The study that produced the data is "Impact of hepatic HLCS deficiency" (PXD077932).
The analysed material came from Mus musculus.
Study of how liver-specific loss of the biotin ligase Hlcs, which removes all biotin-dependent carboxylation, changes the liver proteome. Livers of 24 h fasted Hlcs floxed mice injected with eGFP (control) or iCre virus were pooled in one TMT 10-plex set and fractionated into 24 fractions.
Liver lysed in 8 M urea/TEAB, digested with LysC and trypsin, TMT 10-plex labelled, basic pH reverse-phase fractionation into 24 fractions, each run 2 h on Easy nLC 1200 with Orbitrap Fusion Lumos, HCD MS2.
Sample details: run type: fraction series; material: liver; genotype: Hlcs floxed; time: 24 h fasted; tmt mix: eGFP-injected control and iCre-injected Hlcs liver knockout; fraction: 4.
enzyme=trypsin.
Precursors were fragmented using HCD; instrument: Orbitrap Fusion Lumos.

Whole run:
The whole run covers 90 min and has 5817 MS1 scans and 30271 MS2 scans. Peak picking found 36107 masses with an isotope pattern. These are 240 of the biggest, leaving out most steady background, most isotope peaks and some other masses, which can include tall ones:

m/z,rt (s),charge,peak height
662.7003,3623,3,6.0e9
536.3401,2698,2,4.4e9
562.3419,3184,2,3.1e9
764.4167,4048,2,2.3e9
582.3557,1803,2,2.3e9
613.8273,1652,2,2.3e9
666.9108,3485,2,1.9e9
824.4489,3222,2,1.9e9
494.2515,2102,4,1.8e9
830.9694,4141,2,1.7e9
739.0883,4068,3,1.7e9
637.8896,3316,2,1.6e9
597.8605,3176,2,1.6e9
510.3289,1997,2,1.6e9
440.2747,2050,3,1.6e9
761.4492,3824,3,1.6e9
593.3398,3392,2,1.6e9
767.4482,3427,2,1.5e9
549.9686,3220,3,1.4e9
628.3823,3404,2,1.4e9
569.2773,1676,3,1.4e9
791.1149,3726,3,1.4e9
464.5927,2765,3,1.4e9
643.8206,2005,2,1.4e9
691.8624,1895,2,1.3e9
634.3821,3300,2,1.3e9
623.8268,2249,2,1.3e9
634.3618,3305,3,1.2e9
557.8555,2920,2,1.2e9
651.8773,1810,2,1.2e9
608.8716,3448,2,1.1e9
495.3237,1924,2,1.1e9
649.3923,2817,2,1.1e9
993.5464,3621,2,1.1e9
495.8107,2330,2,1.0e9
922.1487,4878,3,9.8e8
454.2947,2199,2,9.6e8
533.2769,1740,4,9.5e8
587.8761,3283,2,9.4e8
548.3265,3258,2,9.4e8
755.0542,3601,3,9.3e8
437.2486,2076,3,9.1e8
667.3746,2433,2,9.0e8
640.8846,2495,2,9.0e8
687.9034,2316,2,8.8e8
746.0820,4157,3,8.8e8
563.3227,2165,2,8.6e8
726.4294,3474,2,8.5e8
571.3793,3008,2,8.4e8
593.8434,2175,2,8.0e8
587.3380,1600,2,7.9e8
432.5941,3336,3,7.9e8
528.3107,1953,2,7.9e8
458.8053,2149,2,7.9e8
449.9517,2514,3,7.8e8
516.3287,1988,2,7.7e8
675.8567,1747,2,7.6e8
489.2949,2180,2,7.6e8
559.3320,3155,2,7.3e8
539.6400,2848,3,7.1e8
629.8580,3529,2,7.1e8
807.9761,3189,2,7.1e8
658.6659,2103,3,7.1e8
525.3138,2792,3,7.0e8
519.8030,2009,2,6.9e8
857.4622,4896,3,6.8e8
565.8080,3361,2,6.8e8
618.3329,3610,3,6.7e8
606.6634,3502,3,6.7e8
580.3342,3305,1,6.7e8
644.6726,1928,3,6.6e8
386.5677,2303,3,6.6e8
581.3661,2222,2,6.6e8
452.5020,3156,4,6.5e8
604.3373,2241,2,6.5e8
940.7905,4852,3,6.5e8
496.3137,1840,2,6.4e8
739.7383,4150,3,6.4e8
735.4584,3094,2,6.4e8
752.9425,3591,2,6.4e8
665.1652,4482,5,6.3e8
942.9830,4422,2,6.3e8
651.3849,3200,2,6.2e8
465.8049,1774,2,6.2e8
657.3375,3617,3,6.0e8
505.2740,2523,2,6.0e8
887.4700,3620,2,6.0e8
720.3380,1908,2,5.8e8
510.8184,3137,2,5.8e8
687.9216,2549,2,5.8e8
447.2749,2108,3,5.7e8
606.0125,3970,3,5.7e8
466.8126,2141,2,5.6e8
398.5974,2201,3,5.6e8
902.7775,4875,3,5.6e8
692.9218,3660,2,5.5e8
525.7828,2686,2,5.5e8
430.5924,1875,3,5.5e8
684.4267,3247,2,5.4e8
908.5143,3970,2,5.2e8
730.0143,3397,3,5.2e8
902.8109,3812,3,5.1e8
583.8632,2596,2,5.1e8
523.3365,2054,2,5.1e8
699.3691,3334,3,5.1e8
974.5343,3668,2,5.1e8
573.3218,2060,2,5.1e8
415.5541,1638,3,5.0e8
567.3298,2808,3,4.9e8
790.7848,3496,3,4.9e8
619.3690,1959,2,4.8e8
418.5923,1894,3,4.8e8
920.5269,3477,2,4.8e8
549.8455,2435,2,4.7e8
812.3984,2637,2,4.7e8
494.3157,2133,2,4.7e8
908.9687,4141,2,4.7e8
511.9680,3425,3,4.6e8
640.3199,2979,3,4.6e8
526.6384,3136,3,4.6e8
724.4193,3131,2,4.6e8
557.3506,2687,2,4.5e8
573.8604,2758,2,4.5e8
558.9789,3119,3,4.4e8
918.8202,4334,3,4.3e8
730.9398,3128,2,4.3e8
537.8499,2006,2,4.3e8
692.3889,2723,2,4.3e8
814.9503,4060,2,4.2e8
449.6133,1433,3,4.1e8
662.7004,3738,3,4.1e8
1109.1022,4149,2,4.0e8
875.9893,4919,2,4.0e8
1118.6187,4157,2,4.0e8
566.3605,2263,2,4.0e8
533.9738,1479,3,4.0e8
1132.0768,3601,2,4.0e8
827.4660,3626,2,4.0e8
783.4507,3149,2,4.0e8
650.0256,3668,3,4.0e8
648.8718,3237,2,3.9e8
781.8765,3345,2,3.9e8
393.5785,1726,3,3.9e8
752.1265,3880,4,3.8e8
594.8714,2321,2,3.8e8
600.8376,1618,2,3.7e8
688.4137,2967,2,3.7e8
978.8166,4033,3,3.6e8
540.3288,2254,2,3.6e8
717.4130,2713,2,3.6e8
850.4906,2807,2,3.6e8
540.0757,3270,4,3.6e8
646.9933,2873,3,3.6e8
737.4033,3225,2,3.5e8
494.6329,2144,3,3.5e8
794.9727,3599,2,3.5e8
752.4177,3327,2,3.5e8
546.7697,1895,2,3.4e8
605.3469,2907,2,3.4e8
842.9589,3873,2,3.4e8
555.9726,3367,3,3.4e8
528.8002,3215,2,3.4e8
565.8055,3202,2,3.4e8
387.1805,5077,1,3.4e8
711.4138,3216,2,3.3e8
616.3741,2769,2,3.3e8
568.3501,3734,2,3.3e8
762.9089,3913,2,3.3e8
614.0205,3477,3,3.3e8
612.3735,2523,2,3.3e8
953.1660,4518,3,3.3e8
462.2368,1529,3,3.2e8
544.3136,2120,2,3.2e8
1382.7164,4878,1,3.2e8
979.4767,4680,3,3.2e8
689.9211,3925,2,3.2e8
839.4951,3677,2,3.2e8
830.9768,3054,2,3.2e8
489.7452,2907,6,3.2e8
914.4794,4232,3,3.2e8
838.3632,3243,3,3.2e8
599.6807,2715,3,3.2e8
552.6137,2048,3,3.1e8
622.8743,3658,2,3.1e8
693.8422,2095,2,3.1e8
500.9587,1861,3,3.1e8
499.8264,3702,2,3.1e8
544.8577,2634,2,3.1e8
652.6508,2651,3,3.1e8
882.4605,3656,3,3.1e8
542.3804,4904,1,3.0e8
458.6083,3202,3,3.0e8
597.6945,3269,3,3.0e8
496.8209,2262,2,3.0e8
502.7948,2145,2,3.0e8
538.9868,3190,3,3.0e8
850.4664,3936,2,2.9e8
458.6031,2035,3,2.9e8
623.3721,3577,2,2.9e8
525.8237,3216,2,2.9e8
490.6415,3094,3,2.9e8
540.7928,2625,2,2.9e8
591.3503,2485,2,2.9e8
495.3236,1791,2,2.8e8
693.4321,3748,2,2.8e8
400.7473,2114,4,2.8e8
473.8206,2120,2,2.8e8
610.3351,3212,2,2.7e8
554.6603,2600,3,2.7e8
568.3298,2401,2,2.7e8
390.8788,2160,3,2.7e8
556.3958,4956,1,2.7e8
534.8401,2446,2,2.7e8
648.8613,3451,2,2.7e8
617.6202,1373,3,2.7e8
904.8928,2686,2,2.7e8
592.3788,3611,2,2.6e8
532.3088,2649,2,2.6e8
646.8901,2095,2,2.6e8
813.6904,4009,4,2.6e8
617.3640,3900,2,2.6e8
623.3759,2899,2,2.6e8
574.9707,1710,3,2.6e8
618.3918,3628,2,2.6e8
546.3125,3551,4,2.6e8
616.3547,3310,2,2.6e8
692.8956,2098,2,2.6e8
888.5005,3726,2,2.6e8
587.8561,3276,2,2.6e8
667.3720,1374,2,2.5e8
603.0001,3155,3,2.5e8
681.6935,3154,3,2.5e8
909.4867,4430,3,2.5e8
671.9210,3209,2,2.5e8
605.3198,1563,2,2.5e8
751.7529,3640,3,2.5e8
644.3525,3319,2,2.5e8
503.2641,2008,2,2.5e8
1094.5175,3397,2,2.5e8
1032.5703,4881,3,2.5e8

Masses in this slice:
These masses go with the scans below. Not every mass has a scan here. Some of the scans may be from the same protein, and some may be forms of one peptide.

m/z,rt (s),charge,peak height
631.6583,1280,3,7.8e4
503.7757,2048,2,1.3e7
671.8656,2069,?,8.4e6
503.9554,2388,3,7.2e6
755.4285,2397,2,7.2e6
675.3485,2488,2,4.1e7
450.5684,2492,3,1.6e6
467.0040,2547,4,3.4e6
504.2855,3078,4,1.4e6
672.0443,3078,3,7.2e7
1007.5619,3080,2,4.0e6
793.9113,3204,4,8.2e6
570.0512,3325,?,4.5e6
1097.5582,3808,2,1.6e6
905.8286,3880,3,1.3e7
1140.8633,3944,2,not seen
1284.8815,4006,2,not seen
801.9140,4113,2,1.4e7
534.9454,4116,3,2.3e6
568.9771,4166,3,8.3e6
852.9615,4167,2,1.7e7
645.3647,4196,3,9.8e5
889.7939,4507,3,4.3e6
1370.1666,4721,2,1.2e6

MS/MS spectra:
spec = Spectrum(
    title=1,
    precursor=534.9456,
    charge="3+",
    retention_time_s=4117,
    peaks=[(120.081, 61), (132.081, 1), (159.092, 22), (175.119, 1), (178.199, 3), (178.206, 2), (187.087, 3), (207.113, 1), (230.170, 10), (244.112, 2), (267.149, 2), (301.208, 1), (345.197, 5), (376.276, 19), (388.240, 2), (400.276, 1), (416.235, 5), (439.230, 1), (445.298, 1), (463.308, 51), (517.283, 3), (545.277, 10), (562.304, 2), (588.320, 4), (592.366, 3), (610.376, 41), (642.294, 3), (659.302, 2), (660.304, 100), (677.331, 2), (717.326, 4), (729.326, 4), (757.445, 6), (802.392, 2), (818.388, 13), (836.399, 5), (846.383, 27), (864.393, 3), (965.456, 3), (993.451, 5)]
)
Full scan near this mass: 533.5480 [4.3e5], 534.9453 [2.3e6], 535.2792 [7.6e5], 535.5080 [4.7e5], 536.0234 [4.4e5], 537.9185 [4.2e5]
Sequence: (+229.16)-DAEDWFFSK(+229.16)
Est. probability: 0.99
Source protein: Keratin, type I cytoskeletal 17 (Krt17, Q9QWL7) (or a close relative), a common contaminant
Fragment assignments: b4 660.304; imm(F) 120.081; y2 463.308; y3 610.376; b5 846.383; imm(W) 159.092; y1 376.276; a5 818.388; tag ion 230.170; b3 545.277; y4 757.445; b6 993.451; b1 345.197; b2 416.235; y3-H2O 592.366; a6 965.456; b4-H2O 642.294; a3 517.283; a2 388.240; y2-H2O 445.298

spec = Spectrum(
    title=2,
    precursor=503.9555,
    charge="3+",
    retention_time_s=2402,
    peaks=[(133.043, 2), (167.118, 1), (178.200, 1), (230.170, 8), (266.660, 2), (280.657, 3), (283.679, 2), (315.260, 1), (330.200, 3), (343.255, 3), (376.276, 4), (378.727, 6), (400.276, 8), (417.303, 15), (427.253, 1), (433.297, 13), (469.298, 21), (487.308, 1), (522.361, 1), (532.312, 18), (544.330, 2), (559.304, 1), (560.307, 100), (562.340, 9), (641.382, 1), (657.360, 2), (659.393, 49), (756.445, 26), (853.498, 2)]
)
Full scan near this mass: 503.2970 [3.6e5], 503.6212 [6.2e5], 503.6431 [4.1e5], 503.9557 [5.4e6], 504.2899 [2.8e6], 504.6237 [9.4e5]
Sequence: (+229.16)-LGC(+57.02)PPPPEGK(+229.16)
Est. probability: 0.99
Source protein: Histidine-rich glycoprotein (Hrg, Q9ESB3)
Fragment assignments: b3 560.307; y4 659.393; y5 756.445; a3 532.312; y2 433.297; y3 562.340; b2 400.276; tag ion 230.170; y5++ 378.727; y1 376.276; y4++ 330.200; b1 343.255; b4 657.360; y6 853.498; y3-H2O 544.330; imm(C(cam)) 133.043; y4-H2O 641.382; a1 315.260; y6++ 427.253

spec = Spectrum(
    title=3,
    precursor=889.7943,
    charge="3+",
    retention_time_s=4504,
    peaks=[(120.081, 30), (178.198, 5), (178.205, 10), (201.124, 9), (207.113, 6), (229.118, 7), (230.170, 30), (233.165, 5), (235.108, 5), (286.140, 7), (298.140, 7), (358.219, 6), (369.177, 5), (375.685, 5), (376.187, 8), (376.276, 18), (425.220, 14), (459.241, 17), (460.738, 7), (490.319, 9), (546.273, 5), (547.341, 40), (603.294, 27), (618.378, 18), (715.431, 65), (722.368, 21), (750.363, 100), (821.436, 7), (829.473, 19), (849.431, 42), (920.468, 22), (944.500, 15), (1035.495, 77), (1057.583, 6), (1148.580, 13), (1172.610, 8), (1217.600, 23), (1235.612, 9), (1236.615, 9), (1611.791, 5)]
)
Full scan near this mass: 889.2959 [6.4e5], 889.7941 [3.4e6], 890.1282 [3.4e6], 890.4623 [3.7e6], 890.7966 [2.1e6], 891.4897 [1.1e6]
Sequence: (+229.16)-GGDSGFVADLSFLDLDNPAGNK(+229.16)
Est. probability: 0.99
Source protein: Complement component C7 (C7, D3YXF5)
Fragment assignments: b6 750.363; b9 1035.495; y5 715.431; b7 849.431; y3 547.341; tag ion 230.170; imm(F) 120.081; b5 603.294; b11-H2O 1217.600; b8 920.468; a6 722.368; y6 829.473; y1 376.276; y4 618.378; b3 459.241; y7 944.500; b10 1148.580; y2 490.319; b11 isotope 1236.615; internal-LS 201.124; b11 1235.612; y9 1172.610; internal-FLD 376.187; a7 821.436; internal-VAD 286.140; internal-DL 229.118; y5++ 358.219; internal-SF-CO 207.113; y8 1057.583; b4 546.273; internal-SF 235.108

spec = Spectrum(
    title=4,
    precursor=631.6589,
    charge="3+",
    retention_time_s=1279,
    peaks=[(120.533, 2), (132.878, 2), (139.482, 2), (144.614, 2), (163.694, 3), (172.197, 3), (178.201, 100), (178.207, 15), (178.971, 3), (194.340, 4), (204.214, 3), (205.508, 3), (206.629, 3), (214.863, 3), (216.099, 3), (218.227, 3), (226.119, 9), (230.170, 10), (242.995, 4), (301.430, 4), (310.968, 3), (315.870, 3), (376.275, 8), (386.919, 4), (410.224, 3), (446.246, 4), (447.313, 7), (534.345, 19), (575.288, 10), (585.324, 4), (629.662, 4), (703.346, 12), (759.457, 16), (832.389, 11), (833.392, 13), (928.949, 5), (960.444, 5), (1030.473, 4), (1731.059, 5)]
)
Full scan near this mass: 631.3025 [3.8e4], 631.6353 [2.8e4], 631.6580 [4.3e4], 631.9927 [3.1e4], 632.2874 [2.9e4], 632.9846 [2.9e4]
Sequence: (+229.16)-ESEQEQSSPQSAK(+229.16)
Est. probability: 0.99
Source protein: Leucine-rich repeat-containing protein 42 (Lrrc42, Q8R2U7)
Fragment assignments: y3 534.345; y5 759.457; b4 703.346; b5 832.389; b3 575.288; tag ion 230.170; y1 376.275; y2 447.313; b6 960.444; b2 446.246

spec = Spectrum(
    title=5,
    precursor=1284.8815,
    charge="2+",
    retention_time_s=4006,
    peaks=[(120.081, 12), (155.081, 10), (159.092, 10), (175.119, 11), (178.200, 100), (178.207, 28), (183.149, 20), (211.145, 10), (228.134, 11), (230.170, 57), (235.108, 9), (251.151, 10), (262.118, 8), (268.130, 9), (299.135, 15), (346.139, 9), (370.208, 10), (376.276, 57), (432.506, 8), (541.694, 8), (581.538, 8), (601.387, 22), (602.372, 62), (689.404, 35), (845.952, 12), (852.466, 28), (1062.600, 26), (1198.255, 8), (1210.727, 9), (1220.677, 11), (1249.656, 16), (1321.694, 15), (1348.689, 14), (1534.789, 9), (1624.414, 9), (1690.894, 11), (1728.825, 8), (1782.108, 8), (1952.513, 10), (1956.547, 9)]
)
Sequence: no reliable match

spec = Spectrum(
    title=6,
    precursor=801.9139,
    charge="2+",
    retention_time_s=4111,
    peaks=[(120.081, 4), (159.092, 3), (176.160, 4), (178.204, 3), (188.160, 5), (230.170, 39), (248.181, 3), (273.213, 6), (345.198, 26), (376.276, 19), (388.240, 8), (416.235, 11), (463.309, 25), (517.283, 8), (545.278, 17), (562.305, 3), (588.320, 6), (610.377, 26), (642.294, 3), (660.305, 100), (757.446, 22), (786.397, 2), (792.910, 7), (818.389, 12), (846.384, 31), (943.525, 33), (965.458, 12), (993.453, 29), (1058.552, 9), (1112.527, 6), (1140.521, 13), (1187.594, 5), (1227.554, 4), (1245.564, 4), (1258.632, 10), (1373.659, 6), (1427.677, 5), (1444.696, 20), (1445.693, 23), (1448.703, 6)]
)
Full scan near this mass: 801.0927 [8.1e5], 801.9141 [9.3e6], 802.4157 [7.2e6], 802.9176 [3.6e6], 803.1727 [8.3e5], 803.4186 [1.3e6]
Same neutral mass as scan 1, at another charge and at about the same time. Shared peaks include that scan's b3, b4, b5, b6, y1, y2, y3 and y4.
Sequence: (+229.16)-DAEDWFFSK(+229.16)
Est. probability: 0.99
Source protein: Keratin, type I cytoskeletal 17 (Krt17, Q9QWL7) (or a close relative), a common contaminant
Fragment assignments: b4 660.305; tag ion 230.170; y5 943.525; b5 846.384; b6 993.453; y3 610.377; b1 345.198; y2 463.309; y4 757.446; y1 376.276; b3 545.278; b7 1140.521; a5 818.389; a6 965.458; b2 416.235; y8 1258.632; y6 1058.552; a3 517.283; a2 388.240; p-H2O++ 792.910; a7 1112.527; y7 1187.594; imm(F) 120.081; b8 1227.554; imm(W) 159.092; b4-H2O 642.294

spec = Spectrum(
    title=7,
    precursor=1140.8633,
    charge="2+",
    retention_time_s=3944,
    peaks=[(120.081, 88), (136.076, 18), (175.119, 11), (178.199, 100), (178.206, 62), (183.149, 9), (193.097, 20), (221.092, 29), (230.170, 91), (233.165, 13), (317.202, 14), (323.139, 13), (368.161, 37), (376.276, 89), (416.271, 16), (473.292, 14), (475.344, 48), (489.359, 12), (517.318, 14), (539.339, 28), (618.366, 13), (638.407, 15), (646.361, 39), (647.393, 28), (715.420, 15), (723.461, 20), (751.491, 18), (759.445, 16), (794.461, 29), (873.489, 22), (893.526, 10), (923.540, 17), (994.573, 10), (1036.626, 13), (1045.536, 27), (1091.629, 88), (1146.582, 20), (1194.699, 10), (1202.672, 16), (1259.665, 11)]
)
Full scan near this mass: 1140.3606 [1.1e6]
Sequence: unknown

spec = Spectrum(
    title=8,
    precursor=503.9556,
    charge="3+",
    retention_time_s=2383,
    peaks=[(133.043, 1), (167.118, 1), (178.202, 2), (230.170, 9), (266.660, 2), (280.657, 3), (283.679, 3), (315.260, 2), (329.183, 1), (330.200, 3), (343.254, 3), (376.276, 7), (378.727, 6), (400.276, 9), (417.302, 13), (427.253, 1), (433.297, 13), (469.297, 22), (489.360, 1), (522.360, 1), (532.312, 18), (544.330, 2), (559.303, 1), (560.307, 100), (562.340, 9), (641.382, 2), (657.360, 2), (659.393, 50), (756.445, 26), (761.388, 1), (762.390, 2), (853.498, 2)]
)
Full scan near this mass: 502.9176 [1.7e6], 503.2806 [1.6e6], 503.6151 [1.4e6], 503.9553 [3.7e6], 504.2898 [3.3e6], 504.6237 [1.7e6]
The same precursor as scan 2 and at about the same time. Recurring here: scan 2's y2, y3, y4, y4++, y5, y5++, y6 and y6++.
Sequence: (+229.16)-LGC(+57.02)PPPPEGK(+229.16)
Est. probability: 0.99
Source protein: Histidine-rich glycoprotein (Hrg, Q9ESB3)
Fragment assignments: b3 560.307; y4 659.393; y5 756.445; a3 532.312; y2 433.297; y3 562.340; tag ion 230.170; b2 400.276; y1 376.276; y5++ 378.727; b1 343.254; y4++ 330.200; y6 853.498; y3-H2O 544.330; b4 657.360; y4-H2O 641.382; a1 315.260; imm(C(cam)) 133.043; y6++ 427.253

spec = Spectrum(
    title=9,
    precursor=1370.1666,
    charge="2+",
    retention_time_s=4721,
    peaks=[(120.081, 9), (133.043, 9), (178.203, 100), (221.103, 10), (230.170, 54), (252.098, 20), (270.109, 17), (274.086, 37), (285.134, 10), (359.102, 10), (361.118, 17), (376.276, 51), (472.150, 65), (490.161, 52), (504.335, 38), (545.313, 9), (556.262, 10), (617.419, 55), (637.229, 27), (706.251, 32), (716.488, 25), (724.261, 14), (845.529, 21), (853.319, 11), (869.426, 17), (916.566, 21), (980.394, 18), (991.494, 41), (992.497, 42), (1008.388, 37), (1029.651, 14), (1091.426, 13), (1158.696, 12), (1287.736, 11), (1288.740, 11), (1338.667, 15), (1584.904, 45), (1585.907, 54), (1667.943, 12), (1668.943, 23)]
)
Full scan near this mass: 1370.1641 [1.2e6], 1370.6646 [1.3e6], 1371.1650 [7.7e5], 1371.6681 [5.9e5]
Sequence: (+42.01)-AC(+57.02)SEFSFHM(+15.99)PSLEELAEVLQK(+229.16)
Est. probability: 0.99
Source protein: Ester hydrolase C11orf54 homolog (Q91V76)
Fragment assignments: b4-H2O 472.150; y3 617.419; y12 isotope 1585.907; tag ion 230.170; b4 490.161; y1 376.276; y12 1584.904; y2 504.335; b8 1008.388; b2 274.086; b6-H2O 706.251; b5 637.229; y4 716.488; y13-CH4SO isotope 1668.943; y5 845.529; y6 916.566; a8 980.394; b3 361.118; y7 1029.651; b6 724.261; b9-CH4SO 1091.426; y13-CH4SO 1667.943; y8 1158.696; b7-H2O 853.319; y9 isotope 1288.740; y9 1287.736; internal-FH 285.134; internal-PSLEE 556.262; imm(C(cam)) 133.043; imm(F) 120.081

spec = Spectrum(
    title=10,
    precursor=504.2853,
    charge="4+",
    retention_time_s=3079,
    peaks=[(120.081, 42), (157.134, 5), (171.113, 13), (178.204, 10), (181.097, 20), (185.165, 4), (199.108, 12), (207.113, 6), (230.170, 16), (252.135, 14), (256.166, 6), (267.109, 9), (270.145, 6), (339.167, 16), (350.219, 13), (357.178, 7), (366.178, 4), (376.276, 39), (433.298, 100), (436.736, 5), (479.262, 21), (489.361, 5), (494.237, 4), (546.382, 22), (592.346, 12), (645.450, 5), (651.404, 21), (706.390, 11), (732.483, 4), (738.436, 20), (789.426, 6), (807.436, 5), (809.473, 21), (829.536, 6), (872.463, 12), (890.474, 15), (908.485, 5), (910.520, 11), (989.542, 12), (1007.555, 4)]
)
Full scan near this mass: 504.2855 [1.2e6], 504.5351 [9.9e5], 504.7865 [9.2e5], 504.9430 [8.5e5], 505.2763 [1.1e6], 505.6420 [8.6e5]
Sequence: IVHELNTTVPTASFAGK(+229.16)
Est. probability: 0.99
Source protein: Protein MIX23 (Mix23, Q8R3Q6)
Fragment assignments: y2 433.298; imm(F) 120.081; y1 376.276; y4 651.404; b4 479.262; y6 809.473; y5 738.436; internal-PT-H2O 181.097; tag ion 230.170; internal-ELN-H2O 339.167; b8-H2O 890.474; internal-PTA-H2O 252.135; internal-PT-CO 171.113; b3 350.219; b5 592.346; b9-H2O 989.542; internal-PT 199.108; b6 706.390; y7 910.520; internal-HE 267.109; internal-ELN 357.178; internal-PTA 270.145; b7-H2O 789.426; b7 807.436; b8 908.485; b9 1007.555; internal-HELN 494.237; internal-VHE 366.178; a2 185.165

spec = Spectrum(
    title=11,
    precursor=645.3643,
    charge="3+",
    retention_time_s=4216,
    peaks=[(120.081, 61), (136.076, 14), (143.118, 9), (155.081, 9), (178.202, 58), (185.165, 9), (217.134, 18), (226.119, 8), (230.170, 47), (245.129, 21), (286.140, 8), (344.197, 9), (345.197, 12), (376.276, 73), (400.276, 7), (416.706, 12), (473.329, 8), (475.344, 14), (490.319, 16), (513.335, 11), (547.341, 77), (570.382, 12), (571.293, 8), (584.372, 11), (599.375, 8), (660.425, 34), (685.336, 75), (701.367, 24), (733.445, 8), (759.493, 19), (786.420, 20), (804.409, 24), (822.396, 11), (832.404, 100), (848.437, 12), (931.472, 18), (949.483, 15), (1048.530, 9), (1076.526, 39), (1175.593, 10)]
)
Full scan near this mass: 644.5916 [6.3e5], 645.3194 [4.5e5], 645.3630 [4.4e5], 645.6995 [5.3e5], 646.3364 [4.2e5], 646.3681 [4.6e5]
Sequence: (+229.16)-DPENFPFVVLGNK(+229.16)
Est. probability: 0.99
Source protein: Ras-related protein Rab-7a (Rab7a, P51150)
Fragment assignments: b5 832.404; y3 547.341; b4 685.336; y1 376.276; imm(F) 120.081; tag ion 230.170; b7 1076.526; y4 660.425; a5 804.409; internal-FP 245.129; y5 759.493; internal-FP-CO 217.134; y2 490.319; b1 345.197; b8 1175.593; internal-PFV 344.197; a7 1048.530; b3 571.293

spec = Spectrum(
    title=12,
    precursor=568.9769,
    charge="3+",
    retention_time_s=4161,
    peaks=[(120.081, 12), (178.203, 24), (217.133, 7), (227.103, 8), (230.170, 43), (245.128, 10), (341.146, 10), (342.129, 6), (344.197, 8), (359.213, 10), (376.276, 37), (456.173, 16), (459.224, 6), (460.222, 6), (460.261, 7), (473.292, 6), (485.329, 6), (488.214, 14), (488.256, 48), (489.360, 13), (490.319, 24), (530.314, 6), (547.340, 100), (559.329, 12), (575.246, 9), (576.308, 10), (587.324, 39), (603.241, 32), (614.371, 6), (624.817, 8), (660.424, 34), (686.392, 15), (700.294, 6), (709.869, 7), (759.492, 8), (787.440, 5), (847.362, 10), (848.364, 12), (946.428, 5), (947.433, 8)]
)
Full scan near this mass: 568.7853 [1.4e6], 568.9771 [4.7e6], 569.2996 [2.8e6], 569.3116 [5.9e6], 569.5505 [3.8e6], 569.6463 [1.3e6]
Against scan 11, this peptide measures about 229.16 Da lighter. The peaks in common include scan 11's y1, y2, y3, y4 and y5. Shifted by that mass: scan 11's b3 to 342.129, b4 to 456.173, b5 to 603.241, b7 to 847.362, b8 to 946.428.
Sequence: DPENFPFVVLGNK(+229.16)
Est. probability: 0.99
Source protein: Ras-related protein Rab-7a (Rab7a, P51150)
Fragment assignments: y3 547.340; tag ion 230.170; y1 376.276; y4 660.424; b5 603.241; y2 490.319; b4 456.173; internal-PENF 488.214; imm(F) 120.081; internal-PEN 341.146; internal-FP 245.128; b7 847.362; a5 575.246; internal-PE 227.103; y5 759.492; internal-PFV 344.197; internal-FP-CO 217.133; b3 342.129; b6 700.294; y3-NH3 530.314; y2-NH3 473.292; b8 946.428

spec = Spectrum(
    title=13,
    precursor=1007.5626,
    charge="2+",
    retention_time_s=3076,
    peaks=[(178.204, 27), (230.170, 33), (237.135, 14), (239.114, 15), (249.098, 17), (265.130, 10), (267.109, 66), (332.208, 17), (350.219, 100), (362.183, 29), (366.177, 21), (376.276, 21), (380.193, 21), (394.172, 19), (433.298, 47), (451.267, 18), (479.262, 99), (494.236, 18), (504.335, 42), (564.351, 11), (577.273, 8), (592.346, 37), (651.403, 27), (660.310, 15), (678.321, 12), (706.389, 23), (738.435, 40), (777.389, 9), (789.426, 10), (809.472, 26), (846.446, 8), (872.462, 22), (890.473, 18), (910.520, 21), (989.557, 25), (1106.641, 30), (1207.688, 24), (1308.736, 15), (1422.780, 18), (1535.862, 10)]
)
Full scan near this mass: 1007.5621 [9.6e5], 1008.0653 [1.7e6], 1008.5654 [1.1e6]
The same neutral mass as scan 10, at another charge and at about the same time. Shared peaks include scan 10's b5, b6, y1, y2, y4, y5, y6 and y7.
Sequence: IVHELNTTVPTASFAGK(+229.16)
Est. probability: 0.98
Source protein: Protein MIX23 (Mix23, Q8R3Q6)
Fragment assignments: b3 350.219; b4 479.262; internal-HE 267.109; y2 433.298; y3 504.335; y5 738.435; b5 592.346; tag ion 230.170; y9 1106.641; internal-HEL-H2O 362.183; y4 651.403; y6 809.472; y10 1207.688; b6 706.389; internal-VHE 366.177; y1 376.276; y7 910.520; internal-HEL 380.193; internal-HELN 494.236; y12 1422.780; b8-H2O 890.473; a4 451.267; internal-HE-H2O 249.098; b3-H2O 332.208; y11 1308.736; internal-HE-CO 239.114; internal-VH 237.135; a5 564.351; y13 1535.862; b7-H2O 789.426

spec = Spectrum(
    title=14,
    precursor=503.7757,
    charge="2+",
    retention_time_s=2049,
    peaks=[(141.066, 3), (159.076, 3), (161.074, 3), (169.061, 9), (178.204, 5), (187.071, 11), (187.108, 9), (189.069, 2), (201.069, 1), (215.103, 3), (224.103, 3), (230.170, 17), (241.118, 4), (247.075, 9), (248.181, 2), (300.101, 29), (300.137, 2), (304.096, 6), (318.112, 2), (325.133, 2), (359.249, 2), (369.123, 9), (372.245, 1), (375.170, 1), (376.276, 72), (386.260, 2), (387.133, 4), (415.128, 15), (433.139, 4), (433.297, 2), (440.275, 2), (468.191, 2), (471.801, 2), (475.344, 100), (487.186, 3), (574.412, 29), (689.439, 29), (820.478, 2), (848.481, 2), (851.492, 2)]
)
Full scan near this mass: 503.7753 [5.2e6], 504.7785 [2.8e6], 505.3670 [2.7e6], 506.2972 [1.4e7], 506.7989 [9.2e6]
Sequence: EGMDVVK(+229.16)
Est. probability: 0.98
Source protein: Peptidyl-prolyl cis-trans isomerase F, mitochondrial (Ppif, Q99KR7)
Fragment assignments: y2 475.344; y1 376.276; y4 689.439; y3 574.412; b3-H2O 300.101; tag ion 230.170; b4-H2O 415.128; b2 187.071; internal-DV-CO 187.108; b2-H2O 169.061; internal-MD 247.075; internal-GMD 304.096; b4 433.139; internal-DV 215.103; a2 159.076; internal-GM-CO 161.074; internal-GM 189.069; b3 318.112; y5 820.478; y1-NH3 359.249

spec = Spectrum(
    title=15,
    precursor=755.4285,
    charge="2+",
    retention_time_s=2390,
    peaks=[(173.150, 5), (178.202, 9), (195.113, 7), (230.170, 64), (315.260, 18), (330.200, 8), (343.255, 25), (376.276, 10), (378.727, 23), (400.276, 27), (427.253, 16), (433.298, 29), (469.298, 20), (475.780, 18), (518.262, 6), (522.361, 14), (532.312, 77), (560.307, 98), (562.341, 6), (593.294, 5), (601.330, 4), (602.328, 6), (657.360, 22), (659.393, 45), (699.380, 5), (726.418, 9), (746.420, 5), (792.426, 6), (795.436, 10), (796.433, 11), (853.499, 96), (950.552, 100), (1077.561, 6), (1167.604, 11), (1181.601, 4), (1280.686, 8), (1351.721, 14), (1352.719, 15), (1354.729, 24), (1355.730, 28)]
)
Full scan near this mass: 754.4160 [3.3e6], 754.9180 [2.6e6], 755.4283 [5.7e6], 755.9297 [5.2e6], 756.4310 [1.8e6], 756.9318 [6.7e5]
Same neutral mass as scan 2, at another charge and at about the same time. Shared peaks include scan 2's b4, y1, y2, y3, y4, y5++, y6 and y6++.
Sequence: (+229.16)-LGC(+57.02)PPPPEGK(+229.16)
Est. probability: 0.99
Source protein: Histidine-rich glycoprotein (Hrg, Q9ESB3)
Fragment assignments: y7 950.552; b3 560.307; y6 853.499; a3 532.312; tag ion 230.170; y4 659.393; y2 433.298; b2 400.276; b1 343.255; y5++ 378.727; b4 657.360; a1 315.260; y7++ 475.780; y6++ 427.253; y9 1167.604; y1 376.276; internal-PP 195.113; b8 1077.561; y3 562.341; internal-PPPPE 518.262; p-H2O++ 746.420

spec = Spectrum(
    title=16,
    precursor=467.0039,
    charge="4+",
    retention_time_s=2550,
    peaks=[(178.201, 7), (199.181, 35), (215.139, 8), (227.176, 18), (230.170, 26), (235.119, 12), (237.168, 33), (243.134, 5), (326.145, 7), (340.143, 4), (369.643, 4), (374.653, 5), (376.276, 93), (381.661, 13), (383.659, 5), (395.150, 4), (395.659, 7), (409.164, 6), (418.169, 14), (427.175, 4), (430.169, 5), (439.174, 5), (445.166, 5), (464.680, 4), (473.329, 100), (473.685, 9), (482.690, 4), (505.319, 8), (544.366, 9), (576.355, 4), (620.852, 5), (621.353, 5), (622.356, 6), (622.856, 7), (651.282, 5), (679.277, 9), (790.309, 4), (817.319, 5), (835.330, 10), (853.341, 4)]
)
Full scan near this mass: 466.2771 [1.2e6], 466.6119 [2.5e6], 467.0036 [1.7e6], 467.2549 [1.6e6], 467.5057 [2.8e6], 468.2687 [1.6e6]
Sequence: LLEPHC(+57.02)FHSSLAPK(+229.16)
Est. probability: 0.65
Source protein: Complement component C7 (C7, D3YXF5), if the peptide is right
Fragment assignments: y2 473.329; y1 376.276; a2 199.181; y2++ 237.168; tag ion 230.170; b2 227.176; internal-PH 235.119; internal-PHC(+57.02)FH 679.277; y3 544.366; internal-LE-CO 215.139; internal-HC(+57.02)F 445.166; internal-LE 243.134; internal-PHC(+57.02) 395.150

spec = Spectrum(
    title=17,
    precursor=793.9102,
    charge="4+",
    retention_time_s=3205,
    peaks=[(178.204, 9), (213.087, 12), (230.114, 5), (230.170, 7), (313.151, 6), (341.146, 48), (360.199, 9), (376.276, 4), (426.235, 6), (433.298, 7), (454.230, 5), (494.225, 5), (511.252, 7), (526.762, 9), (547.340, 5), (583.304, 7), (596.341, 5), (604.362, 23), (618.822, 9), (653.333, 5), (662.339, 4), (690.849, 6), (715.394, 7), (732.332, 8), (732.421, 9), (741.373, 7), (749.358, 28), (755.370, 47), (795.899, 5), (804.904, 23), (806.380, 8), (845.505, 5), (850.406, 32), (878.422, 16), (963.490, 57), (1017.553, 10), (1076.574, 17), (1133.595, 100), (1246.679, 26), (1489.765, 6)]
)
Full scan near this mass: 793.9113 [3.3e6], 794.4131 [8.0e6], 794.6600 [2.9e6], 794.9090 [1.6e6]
Sequence: (+229.16)-SLHTSHC(+57.02)LASGEVM(+15.99)VSTLGDLQGNGK(+229.16)
Est. probability: 0.99
Source protein: Methanethiol oxidase (Selenbp1, P17563)
Fragment assignments: b12++ 755.370; y4 604.362; b13++ 804.904; b14++ 878.422; y8 1017.553; y5 732.421; b7++ 526.762; b9++ 618.822; b8++ 583.304; y2 433.298; y5-NH3 715.394; tag ion 230.170; b11++ 690.849; b10-H2O++ 653.333; y6 845.505; y3 547.340; b13-H2O++ 795.899; b10++ 662.339; y1 376.276

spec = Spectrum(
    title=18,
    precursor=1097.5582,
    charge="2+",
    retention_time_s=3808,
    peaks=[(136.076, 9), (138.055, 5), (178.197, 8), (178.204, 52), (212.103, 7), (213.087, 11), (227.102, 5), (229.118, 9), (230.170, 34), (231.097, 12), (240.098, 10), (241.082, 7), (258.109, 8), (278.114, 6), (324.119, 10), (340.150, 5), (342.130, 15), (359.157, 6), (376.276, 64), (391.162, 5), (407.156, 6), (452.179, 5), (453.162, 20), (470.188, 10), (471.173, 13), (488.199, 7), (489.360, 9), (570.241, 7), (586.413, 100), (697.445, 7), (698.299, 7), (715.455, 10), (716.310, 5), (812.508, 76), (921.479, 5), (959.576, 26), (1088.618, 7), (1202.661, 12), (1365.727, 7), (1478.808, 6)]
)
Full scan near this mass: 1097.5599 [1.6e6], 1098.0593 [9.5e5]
Sequence: QETEVELYNEFPEPIK(+229.16)
Est. probability: 0.99
Source protein: Ras-related protein Rab-7a (Rab7a, P51150)
Fragment assignments: y3 586.413; y5 812.508; y1 376.276; tag ion 230.170; y6 959.576; b3-NH3 342.130; b4-NH3 471.173; internal-ET 231.097; y8 1202.661; internal-ET-H2O 213.087; b2-H2O 240.098; b4-H2O 470.188; y4 715.455; y2 489.360; imm(Y) 136.076; internal-EV 229.118; b2 258.109; b5-NH3 570.241; y4-H2O 697.445; y9 1365.727; b2-NH3 241.082; b4 488.199; b6-H2O 698.299; y7 1088.618; internal-YNE 407.156; b3 359.157; y10 1478.808; internal-YN 278.114; internal-PE 227.102; internal-NEF 391.162; b6 716.310

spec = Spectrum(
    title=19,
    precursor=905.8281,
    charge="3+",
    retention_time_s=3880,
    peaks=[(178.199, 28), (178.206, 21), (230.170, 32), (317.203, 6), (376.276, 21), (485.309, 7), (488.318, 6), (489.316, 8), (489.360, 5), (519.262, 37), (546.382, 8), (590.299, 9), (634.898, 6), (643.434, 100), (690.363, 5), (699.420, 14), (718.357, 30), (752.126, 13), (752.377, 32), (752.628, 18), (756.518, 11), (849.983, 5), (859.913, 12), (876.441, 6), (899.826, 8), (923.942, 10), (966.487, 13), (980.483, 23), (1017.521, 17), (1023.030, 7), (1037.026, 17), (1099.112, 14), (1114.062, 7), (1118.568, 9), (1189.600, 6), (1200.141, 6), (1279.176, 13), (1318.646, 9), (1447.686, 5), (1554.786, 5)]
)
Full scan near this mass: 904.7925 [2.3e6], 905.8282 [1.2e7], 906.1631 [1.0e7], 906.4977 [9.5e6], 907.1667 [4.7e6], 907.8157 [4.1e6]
Sequence: (+229.16)-SSDAQWLTAEERDQLIPGLK(+229.16)
Est. probability: 0.99
Source protein: Pterin-4-alpha-carbinolamine dehydratase 2 (Pcbd2, Q9CZL5)
Fragment assignments: y4 643.434; b3 519.262; tag ion 230.170; b5 718.357; b15++ 980.483; y1 376.276; b7 1017.521; b16++ 1037.026; y10++ 699.420; y17++ 1099.112; b13++ 859.913; y5 756.518; b14++ 923.942; b8 1118.568; b10 1318.646; b4 590.299; y3 546.382; p-H2O+++ 899.826; b18++ 1114.062; b1 317.203; y9++ 634.898; y19++ 1200.141; b9 1189.600; a5 690.363; y13++ 849.983; y2 489.360; b11 1447.686

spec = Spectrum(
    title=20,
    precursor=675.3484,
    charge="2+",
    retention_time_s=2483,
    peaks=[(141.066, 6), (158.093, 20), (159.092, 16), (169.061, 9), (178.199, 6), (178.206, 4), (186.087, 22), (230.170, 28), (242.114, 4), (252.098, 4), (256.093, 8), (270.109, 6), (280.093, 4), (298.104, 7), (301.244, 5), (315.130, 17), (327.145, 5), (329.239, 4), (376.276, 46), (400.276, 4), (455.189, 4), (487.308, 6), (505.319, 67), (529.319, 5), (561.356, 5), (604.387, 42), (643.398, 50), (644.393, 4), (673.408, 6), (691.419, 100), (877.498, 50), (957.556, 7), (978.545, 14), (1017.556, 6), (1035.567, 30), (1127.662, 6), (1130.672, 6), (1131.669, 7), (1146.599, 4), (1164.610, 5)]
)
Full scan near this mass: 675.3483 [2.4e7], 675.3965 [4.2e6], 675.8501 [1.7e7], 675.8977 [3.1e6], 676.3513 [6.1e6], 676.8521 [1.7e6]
Sequence: NAEGTWSVEK(+229.16)
Est. probability: 0.99
Source protein: Methanethiol oxidase (Selenbp1, P17563)
Fragment assignments: y4 691.419; y2 505.319; y5 877.498; y1 376.276; y3 604.387; y7 1035.567; tag ion 230.170; b2 186.087; a2 158.093; b3 315.130; imm(W) 159.092; y6 978.545; b2-NH3 169.061; b3-NH3 298.104; y7-H2O 1017.556; y4-H2O 673.408; y2-H2O 487.308; y8 1164.610; y8-H2O 1146.599; b5-H2O 455.189

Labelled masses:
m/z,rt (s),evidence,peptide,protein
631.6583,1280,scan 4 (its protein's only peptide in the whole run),(+229.16)-ESEQEQSSPQSAK(+229.16),Lrrc42 (rests on one peptide)
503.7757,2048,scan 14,EGMDVVK(+229.16),Ppif
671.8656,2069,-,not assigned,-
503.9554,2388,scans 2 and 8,(+229.16)-LGC(+57.02)PPPPEGK(+229.16),Hrg
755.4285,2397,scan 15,(+229.16)-LGC(+57.02)PPPPEGK(+229.16),Hrg
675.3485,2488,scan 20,NAEGTWSVEK(+229.16),Selenbp1
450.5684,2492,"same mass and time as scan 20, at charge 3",NAEGTWSVEK(+229.16),Selenbp1
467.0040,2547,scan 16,LLEPHC(+57.02)FHSSLAPK(+229.16) (uncertain),"C7, if the peptide is right"
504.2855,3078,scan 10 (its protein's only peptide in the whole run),IVHELNTTVPTASFAGK(+229.16),Mix23 (rests on one peptide)
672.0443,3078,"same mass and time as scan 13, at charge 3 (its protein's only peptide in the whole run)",IVHELNTTVPTASFAGK(+229.16),Mix23 (rests on one peptide)
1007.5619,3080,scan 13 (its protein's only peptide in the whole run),IVHELNTTVPTASFAGK(+229.16),Mix23 (rests on one peptide)
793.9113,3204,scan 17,(+229.16)-SLHTSHC(+57.02)LASGEVM(+15.99)VSTLGDLQGNGK(+229.16),Selenbp1
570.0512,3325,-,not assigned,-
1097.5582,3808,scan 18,QETEVELYNEFPEPIK(+229.16),Rab7a
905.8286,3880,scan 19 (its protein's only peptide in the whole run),(+229.16)-SSDAQWLTAEERDQLIPGLK(+229.16),Pcbd2 (rests on one peptide)
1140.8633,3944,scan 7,not assigned,-
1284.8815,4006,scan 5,not assigned,-
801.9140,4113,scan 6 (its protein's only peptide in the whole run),(+229.16)-DAEDWFFSK(+229.16),"Krt17 (or a close relative), a contaminant (rests on one peptide)"
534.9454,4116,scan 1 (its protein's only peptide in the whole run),(+229.16)-DAEDWFFSK(+229.16),"Krt17 (or a close relative), a contaminant (rests on one peptide)"
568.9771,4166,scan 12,DPENFPFVVLGNK(+229.16),Rab7a
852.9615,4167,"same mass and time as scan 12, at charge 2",DPENFPFVVLGNK(+229.16),Rab7a
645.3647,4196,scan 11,(+229.16)-DPENFPFVVLGNK(+229.16),Rab7a
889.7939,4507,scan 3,(+229.16)-GGDSGFVADLSFLDLDNPAGNK(+229.16),C7
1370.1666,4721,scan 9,(+42.01)-AC(+57.02)SEFSFHM(+15.99)PSLEELAEVLQK(+229.16),Ester hydrolase C11orf54 homolog (Q91V76)

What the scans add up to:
- Scans 11, 12 and 18: 2 peptides of Ras-related protein Rab-7a (Rab7a, P51150). These scans cover residues 114-126 and 176-191 of its 207 residues.
- Scans 17 and 20: 2 peptides of Methanethiol oxidase (Selenbp1, P17563). These scans cover residues 135-160 and 280-289 of its 472 residues.